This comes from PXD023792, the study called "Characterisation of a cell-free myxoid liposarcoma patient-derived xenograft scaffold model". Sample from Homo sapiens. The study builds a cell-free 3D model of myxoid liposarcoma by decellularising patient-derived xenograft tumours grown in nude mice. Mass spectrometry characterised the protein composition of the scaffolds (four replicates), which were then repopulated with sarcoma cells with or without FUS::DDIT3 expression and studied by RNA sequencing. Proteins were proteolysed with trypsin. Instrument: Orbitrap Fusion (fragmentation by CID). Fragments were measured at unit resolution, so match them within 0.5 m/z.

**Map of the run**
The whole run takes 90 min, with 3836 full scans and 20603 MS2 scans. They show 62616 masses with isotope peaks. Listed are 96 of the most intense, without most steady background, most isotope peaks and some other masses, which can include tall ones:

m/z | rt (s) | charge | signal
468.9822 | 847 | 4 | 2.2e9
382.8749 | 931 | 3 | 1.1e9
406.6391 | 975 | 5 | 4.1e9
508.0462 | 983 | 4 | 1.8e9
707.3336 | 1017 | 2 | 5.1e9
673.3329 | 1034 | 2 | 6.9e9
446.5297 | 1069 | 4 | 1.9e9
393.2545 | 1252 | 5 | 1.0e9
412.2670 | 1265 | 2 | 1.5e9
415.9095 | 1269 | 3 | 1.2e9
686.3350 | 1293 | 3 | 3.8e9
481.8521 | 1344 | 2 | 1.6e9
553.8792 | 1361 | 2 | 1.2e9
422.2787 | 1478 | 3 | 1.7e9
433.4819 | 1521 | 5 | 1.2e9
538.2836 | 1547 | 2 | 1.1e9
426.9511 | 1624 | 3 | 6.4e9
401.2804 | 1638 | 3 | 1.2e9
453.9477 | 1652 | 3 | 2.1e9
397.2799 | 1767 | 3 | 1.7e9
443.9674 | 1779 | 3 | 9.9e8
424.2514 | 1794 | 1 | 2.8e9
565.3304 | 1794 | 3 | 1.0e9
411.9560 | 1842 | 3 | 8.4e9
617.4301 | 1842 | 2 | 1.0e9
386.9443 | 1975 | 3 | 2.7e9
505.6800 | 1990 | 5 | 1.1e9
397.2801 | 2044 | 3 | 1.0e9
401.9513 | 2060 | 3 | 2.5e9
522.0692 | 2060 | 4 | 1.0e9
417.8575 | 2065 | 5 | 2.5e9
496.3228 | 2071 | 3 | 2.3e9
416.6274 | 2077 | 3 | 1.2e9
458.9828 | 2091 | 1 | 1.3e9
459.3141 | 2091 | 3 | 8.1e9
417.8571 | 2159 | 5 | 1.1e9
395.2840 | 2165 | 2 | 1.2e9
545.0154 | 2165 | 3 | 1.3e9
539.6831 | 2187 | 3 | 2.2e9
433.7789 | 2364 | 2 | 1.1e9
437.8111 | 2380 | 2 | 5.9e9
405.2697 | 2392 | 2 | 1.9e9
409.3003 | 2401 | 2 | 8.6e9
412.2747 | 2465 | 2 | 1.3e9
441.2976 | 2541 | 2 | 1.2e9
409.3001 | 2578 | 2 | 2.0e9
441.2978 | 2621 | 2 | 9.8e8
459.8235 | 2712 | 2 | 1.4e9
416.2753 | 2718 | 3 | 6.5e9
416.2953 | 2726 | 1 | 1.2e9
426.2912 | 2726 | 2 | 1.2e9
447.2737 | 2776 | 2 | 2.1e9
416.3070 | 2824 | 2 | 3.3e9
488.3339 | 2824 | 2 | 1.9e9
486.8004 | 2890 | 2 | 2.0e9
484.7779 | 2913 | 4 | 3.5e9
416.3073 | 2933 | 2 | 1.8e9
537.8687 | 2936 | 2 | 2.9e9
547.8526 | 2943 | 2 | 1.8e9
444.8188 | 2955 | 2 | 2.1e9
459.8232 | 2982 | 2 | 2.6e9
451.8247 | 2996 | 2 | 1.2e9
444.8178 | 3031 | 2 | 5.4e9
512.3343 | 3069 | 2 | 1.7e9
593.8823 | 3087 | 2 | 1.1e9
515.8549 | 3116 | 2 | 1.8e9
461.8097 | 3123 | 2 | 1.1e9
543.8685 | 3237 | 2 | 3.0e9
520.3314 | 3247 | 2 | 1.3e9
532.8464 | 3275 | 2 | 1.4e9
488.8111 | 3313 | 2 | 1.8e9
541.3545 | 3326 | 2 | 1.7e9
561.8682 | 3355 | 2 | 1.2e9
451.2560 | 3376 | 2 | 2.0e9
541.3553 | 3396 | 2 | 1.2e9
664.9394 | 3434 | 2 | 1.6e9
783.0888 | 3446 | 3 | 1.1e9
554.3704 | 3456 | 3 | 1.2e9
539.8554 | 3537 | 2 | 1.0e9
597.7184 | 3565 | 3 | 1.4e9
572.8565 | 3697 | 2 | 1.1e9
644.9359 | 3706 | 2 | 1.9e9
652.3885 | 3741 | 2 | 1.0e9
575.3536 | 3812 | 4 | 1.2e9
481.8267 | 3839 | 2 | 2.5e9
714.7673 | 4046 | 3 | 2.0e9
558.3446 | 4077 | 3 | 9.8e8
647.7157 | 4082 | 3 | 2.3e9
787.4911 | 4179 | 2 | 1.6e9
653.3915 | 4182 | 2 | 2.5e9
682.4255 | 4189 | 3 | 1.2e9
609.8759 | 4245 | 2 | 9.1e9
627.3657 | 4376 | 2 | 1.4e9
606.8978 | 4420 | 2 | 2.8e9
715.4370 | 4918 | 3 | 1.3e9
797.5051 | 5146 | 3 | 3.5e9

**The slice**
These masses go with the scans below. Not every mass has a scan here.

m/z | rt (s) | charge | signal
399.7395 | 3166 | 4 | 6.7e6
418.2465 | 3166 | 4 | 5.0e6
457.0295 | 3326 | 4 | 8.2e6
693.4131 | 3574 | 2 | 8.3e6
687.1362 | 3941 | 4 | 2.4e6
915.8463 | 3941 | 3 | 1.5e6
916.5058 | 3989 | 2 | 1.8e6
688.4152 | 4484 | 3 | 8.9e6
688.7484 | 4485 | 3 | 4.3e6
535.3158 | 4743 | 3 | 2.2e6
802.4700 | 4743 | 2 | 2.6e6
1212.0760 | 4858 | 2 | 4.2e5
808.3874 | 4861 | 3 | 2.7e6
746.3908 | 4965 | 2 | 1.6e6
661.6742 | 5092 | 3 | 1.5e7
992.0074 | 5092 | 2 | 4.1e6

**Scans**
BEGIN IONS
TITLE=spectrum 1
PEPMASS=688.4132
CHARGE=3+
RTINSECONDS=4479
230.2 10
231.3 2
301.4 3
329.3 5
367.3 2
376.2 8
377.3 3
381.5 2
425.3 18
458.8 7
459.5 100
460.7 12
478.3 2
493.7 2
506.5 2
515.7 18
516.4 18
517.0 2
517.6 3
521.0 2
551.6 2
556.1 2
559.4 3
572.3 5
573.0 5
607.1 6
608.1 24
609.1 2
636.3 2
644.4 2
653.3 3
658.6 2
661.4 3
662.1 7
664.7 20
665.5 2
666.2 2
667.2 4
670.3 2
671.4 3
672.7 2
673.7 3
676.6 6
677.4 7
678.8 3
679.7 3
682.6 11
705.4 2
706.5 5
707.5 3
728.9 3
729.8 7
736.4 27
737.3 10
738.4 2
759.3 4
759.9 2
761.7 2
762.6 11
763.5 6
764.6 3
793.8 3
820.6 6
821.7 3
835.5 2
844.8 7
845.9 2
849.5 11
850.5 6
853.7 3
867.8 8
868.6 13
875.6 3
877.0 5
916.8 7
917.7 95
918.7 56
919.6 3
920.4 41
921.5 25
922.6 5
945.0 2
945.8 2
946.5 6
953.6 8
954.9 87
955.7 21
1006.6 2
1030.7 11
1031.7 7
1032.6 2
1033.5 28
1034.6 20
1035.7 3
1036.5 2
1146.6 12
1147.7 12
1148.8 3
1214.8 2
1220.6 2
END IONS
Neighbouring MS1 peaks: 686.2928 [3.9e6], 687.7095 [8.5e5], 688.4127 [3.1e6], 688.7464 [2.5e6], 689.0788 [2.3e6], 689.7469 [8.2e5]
Interpretation: [TMT6plex]-VC[Methylthio]EEIAIIPSK[TMT6plex]K[TMT6plex]
Posterior probability: 99%
Ions assigned:
329.3,b1
376.2,y1
425.3,b5++
459.5,y4++
478.3,b2
608.1,y7++
664.7,y8++
682.6,prec-H2O+++
736.4,b4
737.3,b4 M+1
793.8,y10++
820.6,y3
821.7,y3 M+1
849.5,b5
850.5,b5 M+1
917.7,y4
918.7,y4 M+1
920.4,b6
921.5,b6 M+1
1030.7,y5
1031.7,y5 M+1
1033.5,b7
1034.6,b7 M+1
1146.6,b8
1214.8,y7

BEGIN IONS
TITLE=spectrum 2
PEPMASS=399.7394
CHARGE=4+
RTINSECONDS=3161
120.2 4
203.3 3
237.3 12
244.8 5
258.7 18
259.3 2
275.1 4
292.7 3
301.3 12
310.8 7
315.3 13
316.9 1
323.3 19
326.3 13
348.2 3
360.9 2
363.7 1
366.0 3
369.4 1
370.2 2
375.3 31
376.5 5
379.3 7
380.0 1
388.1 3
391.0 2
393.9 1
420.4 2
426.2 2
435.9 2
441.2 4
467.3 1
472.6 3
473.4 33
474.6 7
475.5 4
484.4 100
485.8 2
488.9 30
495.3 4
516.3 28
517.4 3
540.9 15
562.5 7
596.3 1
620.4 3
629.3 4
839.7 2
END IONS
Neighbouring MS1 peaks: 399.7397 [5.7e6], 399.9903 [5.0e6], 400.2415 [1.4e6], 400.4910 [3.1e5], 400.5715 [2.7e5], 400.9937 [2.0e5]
Interpretation: HHLQIPIHFPK[TMT6plex]
Posterior probability: 99%
Ions assigned:
120.2,immonium F
237.3,y2++
258.7,b4++
275.1,b2
310.8,y3++
315.3,b5++
323.3,y6+++
326.3,b8+++
375.3,b9+++
379.3,y4++
388.1,b3
435.9,y5++
473.4,y2
474.6,y2 M+1
484.4,y6++
488.9,b8++
516.3,b4
517.4,b4 M+1
540.9,y7++
562.5,b9++
620.4,y3
629.3,b5

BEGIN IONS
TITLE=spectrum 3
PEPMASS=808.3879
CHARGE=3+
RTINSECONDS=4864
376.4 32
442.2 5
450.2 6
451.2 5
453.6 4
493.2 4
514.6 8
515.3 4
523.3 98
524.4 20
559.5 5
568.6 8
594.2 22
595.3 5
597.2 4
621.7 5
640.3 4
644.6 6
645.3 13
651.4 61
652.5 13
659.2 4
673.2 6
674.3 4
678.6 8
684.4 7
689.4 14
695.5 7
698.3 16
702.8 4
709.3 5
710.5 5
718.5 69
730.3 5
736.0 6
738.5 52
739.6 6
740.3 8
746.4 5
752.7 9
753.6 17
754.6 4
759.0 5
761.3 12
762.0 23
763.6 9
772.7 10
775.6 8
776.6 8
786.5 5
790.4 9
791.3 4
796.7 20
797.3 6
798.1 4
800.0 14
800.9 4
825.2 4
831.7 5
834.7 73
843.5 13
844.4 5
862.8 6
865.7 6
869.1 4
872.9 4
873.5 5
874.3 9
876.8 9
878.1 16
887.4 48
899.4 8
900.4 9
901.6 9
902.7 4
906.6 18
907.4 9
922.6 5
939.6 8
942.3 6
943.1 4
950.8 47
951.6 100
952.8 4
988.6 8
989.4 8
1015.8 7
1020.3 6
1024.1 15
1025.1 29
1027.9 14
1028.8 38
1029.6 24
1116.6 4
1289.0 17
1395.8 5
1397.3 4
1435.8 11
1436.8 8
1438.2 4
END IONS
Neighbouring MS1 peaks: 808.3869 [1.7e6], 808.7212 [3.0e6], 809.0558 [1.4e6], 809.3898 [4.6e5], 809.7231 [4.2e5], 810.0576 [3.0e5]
Interpretation: [TMT6plex]-C[Methylthio]AFSSQEPYFSYSGAFK[TMT6plex]
Posterior probability: 99%
Ions assigned:
376.4,y1
523.3,y2
524.4,y2 M+1
568.6,y8++
594.2,y3
595.3,y3 M+1
651.4,y4
652.5,y4 M+1
684.4,b4
689.4,y10-H2O++
698.3,y10++
718.5,b10++
738.5,y5
739.6,y5 M+1
762.0,b11++
834.7,b12-H2O++
843.5,b12++
878.1,b13-H2O++
899.4,b6
906.6,b14-H2O++
950.8,b15++
988.6,y7
1028.8,b7
1029.6,b7 M+1
1395.8,y10
1435.8,b10
1436.8,b10 M+1

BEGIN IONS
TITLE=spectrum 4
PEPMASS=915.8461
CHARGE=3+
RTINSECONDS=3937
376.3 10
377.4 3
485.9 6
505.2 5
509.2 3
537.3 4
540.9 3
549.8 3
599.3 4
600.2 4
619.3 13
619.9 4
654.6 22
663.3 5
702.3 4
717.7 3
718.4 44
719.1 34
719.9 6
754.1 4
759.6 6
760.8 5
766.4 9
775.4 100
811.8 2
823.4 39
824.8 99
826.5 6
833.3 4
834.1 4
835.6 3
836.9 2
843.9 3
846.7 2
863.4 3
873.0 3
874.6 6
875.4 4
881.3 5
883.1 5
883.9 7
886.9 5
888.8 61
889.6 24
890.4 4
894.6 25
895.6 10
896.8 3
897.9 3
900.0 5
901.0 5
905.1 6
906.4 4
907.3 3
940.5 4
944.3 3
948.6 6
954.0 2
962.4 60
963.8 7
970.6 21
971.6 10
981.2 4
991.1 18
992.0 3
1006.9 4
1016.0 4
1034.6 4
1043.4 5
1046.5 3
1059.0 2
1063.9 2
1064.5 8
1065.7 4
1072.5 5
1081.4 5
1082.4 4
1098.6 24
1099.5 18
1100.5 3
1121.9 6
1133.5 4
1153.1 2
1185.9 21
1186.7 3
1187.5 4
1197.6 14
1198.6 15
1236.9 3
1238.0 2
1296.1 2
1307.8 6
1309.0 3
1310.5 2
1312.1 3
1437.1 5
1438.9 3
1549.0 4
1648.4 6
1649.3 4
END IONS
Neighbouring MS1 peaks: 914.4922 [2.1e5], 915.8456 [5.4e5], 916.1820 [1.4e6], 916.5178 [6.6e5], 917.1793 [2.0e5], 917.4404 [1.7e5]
Interpretation: [TMT6plex]-K[TMT6plex]VTQSAYAQIVQFGM[Oxidation]NEK[TMT6plex]
Posterior probability: 99%
Ions assigned:
376.3,y1
377.4,y1 M+1
505.2,y2
619.3,y3
654.6,b8++
718.4,b9++
759.6,a3
766.4,y4
775.4,b10++
823.4,y5
824.8,b11++
836.9,y12++
888.8,b12++
962.4,b13++
970.6,y6
971.6,y6 M+1
991.1,b14++
1098.6,y7
1099.5,y7 M+1
1185.9,b17++
1197.6,y8
1307.8,b8
1549.0,b10

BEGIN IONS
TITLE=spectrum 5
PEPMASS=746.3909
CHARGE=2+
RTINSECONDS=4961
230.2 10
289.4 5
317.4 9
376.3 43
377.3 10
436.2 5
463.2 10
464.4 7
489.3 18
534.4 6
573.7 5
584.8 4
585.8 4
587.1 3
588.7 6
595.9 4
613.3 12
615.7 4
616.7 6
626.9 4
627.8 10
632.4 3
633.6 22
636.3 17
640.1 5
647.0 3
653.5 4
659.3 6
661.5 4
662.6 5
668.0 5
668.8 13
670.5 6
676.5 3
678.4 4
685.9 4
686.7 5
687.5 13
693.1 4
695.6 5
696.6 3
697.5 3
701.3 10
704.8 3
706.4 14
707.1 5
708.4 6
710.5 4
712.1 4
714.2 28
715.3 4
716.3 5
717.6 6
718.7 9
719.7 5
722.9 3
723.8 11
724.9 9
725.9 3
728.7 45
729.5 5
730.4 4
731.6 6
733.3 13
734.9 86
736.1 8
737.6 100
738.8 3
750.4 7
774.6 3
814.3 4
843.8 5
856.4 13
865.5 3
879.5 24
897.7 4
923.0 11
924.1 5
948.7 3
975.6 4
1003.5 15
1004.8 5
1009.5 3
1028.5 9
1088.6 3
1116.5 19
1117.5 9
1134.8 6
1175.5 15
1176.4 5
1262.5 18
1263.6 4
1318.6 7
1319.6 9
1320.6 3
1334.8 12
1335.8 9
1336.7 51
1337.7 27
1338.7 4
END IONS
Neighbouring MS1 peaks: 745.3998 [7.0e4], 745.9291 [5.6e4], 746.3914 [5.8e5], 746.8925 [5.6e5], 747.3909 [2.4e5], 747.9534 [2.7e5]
Interpretation: [TMT6plex]-SFC[Methylthio]ENFLK[TMT6plex]
Posterior probability: 99%
Ions assigned:
317.4,b1
376.3,y1
377.3,y1 M+1
436.2,a2
489.3,y2
613.3,b3
636.3,y3
737.6,prec-H2O++
750.4,y4
856.4,b5
879.5,y5
1003.5,b6
1028.5,y6
1116.5,b7
1117.5,b7 M+1
1175.5,y7
1176.4,y7 M+1

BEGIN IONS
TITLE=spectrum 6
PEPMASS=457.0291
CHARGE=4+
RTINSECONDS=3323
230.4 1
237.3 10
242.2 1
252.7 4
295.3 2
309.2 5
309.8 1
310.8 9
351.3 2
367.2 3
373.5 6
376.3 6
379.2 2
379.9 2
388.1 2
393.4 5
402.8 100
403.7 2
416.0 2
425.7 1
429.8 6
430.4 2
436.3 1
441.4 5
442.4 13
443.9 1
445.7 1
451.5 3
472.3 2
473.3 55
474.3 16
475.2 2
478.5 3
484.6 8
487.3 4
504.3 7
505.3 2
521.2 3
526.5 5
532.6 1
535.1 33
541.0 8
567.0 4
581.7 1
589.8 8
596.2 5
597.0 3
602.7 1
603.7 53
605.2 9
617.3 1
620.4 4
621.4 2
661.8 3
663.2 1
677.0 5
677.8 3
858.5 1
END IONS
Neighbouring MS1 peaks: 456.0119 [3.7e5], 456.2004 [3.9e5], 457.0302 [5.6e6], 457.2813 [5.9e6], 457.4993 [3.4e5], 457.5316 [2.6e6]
Compared with scan 2, the neutral mass is about 229.16 Da heavier. Recurring here: that scan's y2, y2++, y3, y3++ and y7++. Moved by the same mass, divided by the ion's charge: that scan's b2 to 504.3, b5++ to 429.8, b8++ to 603.7, b8+++ to 402.8, b9++ to 677.0.
Interpretation: [TMT6plex]-HHLQIPIHFPK[TMT6plex]
Posterior probability: 99%
Ions assigned:
237.3,y2++
310.8,y3++
367.2,b1
376.3,y1
402.8,b8+++
429.8,b5++
473.3,y2
474.3,y2 M+1
504.3,b2
505.3,b2 M+1
535.1,b7++
541.0,y7++
603.7,b8++
605.2,y8++
620.4,y3
621.4,y3 M+1
677.0,b9++

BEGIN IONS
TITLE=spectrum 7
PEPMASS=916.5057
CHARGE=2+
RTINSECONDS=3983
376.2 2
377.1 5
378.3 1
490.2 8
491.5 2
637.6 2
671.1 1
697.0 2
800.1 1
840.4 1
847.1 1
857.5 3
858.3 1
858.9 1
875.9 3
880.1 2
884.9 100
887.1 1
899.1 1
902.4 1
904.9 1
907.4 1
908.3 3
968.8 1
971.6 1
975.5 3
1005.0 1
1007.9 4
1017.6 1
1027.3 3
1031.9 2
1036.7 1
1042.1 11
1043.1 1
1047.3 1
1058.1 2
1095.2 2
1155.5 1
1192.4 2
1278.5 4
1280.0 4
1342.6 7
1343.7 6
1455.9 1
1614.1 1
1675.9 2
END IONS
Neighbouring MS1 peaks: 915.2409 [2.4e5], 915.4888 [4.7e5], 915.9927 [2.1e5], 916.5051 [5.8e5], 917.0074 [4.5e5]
Interpretation: [TMT6plex]-FLPGM[Oxidation]AIGYSSSK[TMT6plex]
Posterior probability: 98%
Ions assigned:
377.1,b1
378.3,b1 M+1
490.2,b2
857.5,y6
908.3,prec-NH3++
975.5,b7
1342.6,y11
1343.7,y11 M+1

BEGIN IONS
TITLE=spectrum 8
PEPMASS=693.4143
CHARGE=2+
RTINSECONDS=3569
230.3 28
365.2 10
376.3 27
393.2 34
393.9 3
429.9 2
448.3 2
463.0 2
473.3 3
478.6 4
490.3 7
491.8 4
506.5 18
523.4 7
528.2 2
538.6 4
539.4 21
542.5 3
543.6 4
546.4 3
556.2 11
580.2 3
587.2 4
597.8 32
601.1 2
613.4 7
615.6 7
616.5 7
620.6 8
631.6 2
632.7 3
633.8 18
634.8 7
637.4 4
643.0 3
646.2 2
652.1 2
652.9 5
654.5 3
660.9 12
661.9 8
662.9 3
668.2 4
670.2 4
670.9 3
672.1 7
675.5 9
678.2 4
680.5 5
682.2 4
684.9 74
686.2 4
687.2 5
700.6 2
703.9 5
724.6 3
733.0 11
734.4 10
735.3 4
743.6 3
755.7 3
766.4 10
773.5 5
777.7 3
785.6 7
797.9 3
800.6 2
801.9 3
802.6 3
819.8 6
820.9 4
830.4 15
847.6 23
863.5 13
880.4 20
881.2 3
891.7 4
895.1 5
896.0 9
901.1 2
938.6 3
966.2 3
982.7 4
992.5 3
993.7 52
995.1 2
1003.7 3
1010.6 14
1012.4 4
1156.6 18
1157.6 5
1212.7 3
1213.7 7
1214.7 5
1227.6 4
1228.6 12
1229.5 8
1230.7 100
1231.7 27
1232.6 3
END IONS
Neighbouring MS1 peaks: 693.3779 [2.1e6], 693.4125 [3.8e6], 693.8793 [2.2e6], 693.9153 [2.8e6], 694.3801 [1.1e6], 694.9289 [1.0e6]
Interpretation: [TMT6plex]-YLNNLYK[TMT6plex]
Posterior probability: 99%
Ions assigned:
365.2,a1
376.3,y1
393.2,b1
506.5,b2
539.4,y2
620.6,b3
684.9,prec-H2O++
734.4,b4
735.3,b4 M+1
766.4,y4
830.4,b5-NH3
847.6,b5
863.5,y5-NH3
880.4,y5
992.5,b6-H2O
993.7,y6
1010.6,b6

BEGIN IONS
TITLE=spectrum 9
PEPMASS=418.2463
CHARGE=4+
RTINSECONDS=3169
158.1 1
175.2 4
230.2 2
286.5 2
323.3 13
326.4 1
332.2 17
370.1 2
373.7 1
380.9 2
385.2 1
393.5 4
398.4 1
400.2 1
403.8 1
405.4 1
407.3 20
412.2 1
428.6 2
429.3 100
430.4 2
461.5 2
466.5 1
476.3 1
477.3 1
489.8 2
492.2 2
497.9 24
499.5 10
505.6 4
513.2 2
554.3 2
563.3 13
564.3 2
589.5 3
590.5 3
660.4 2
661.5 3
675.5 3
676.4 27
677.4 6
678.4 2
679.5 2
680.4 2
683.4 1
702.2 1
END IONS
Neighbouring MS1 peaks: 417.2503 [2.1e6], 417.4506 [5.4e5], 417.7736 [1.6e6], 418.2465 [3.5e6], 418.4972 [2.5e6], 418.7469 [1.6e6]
Interpretation: [TMT6plex]-C[Methylthio]LAIHPDK[TMT6plex]IR
Posterior probability: 99%
Ions assigned:
175.2,y1
323.3,y3++
332.2,y6+++
380.9,y4++
407.3,b5++
429.3,y5++
492.2,b2
497.9,y6++
499.5,b9+++
554.3,y7++
563.3,b3
564.3,b3 M+1
676.4,b4
677.4,b4 M+1

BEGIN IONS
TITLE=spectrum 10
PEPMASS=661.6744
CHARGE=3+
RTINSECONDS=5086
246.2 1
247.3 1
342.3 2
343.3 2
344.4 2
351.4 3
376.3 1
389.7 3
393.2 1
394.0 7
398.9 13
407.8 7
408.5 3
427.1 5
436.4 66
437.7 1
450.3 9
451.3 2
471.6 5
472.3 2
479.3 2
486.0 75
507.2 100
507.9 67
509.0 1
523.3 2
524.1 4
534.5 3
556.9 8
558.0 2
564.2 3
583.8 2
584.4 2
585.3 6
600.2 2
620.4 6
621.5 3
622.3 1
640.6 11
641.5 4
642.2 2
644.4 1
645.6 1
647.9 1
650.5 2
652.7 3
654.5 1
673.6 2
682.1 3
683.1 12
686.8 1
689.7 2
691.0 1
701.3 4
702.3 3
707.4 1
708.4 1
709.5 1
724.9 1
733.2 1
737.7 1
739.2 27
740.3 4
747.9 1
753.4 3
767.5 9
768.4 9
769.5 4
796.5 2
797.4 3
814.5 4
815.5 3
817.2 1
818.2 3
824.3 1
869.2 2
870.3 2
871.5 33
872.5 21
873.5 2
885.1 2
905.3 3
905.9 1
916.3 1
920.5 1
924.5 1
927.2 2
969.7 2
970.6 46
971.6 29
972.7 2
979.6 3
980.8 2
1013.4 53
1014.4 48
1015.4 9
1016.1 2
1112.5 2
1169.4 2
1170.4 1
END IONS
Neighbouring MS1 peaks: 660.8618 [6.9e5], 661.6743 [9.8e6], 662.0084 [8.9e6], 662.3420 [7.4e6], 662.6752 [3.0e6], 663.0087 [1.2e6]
Interpretation: [TMT6plex]-AAVETLGVPC[Methylthio]FLGGM[Oxidation]AR
Posterior probability: 99%
Ions assigned:
436.4,b7++
450.3,y4
451.3,y4 M+1
486.0,b8++
507.2,y9++ or y5
534.5,b9++
556.9,y10++
585.3,y11++
620.4,y6
621.5,y6 M+1
739.2,b12++
767.5,y7 or b13++
814.5,b6
815.5,b6 M+1
871.5,b7
872.5,b7 M+1
970.6,b8
971.6,b8 M+1
1013.4,y9

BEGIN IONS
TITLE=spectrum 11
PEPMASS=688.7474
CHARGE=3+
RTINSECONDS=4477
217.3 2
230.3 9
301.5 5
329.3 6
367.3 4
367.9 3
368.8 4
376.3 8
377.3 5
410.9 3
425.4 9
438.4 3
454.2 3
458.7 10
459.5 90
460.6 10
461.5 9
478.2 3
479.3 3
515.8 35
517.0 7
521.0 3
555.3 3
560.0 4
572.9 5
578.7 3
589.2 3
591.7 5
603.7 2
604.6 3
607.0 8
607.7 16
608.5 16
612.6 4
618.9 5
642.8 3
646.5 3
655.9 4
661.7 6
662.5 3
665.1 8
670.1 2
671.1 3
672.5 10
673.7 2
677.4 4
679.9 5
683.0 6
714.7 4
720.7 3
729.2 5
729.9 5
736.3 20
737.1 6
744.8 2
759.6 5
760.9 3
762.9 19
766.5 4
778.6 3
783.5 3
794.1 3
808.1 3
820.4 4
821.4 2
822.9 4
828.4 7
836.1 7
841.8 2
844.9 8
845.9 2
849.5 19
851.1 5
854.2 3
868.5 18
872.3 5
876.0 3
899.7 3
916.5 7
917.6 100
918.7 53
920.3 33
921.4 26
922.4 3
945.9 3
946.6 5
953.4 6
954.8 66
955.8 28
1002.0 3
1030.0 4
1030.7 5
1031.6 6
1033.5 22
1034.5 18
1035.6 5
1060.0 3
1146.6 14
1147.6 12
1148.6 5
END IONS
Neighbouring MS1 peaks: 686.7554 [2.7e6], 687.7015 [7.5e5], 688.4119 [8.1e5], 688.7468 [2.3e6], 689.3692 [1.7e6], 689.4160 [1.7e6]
Interpretation: [TMT6plex]-VC[Methylthio]EEIAIIPSK[TMT6plex]K[TMT6plex] with an M+1 precursor
Posterior probability: 99%
Ions assigned:
329.3,b1
376.3,y1
425.4,b5++
459.5,y4++
478.2,b2
515.8,y5++
607.7,y7++
736.3,b4
844.9,b11++
849.5,b5
917.6,y4
918.7,y4 M+1
920.3,b6
1030.7,y5
1033.5,b7
1034.5,b7 M+1
1146.6,b8
1147.6,b8 M+1

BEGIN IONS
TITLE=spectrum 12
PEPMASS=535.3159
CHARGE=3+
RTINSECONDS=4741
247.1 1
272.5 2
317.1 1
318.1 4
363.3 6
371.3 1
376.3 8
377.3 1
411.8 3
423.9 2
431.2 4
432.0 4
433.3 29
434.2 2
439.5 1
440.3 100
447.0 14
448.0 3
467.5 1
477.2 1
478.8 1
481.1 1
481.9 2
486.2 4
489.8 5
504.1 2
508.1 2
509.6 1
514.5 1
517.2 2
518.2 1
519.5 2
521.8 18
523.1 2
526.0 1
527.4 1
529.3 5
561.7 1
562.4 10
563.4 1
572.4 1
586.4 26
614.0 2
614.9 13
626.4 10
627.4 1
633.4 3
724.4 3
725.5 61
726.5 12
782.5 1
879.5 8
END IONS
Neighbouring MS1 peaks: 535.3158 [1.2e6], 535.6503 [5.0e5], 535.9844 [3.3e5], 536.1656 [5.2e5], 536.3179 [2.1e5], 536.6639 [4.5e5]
Interpretation: [TMT6plex]-ALIVVPC[Methylthio]AEGK[TMT6plex]
Posterior probability: 99%
Ions assigned:
363.3,b5++
376.3,y1
377.3,y1 M+1
411.8,b6++
431.2,y6-H2O++
433.3,y2
434.2,y2 M+1
440.3,y6++
489.8,y7++
521.8,b8++
562.4,y3
563.4,y3 M+1
586.4,b9++
614.9,b10++
626.4,b4
627.4,b4 M+1
633.4,y4
725.5,b5
726.5,b5 M+1
879.5,y6

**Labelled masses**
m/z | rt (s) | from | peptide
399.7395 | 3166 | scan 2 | HHLQIPIHFPK[TMT6plex]
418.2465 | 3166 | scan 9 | [TMT6plex]-C[Methylthio]LAIHPDK[TMT6plex]IR
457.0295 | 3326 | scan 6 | [TMT6plex]-HHLQIPIHFPK[TMT6plex]
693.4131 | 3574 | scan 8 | [TMT6plex]-YLNNLYK[TMT6plex]
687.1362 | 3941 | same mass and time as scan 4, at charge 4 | [TMT6plex]-K[TMT6plex]VTQSAYAQIVQFGM[Oxidation]NEK[TMT6plex]
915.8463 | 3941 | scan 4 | [TMT6plex]-K[TMT6plex]VTQSAYAQIVQFGM[Oxidation]NEK[TMT6plex]
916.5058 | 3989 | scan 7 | [TMT6plex]-FLPGM[Oxidation]AIGYSSSK[TMT6plex]
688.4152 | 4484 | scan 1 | [TMT6plex]-VC[Methylthio]EEIAIIPSK[TMT6plex]K[TMT6plex]
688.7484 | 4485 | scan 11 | [TMT6plex]-VC[Methylthio]EEIAIIPSK[TMT6plex]K[TMT6plex] with an M+1 precursor
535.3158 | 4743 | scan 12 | [TMT6plex]-ALIVVPC[Methylthio]AEGK[TMT6plex]
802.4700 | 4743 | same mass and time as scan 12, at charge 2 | [TMT6plex]-ALIVVPC[Methylthio]AEGK[TMT6plex]
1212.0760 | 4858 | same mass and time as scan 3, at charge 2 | [TMT6plex]-C[Methylthio]AFSSQEPYFSYSGAFK[TMT6plex]
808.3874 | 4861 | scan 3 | [TMT6plex]-C[Methylthio]AFSSQEPYFSYSGAFK[TMT6plex]
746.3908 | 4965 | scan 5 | [TMT6plex]-SFC[Methylthio]ENFLK[TMT6plex]
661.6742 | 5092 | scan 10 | [TMT6plex]-AAVETLGVPC[Methylthio]FLGGM[Oxidation]AR
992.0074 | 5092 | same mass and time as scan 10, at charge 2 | [TMT6plex]-AAVETLGVPC[Methylthio]FLGGM[Oxidation]AR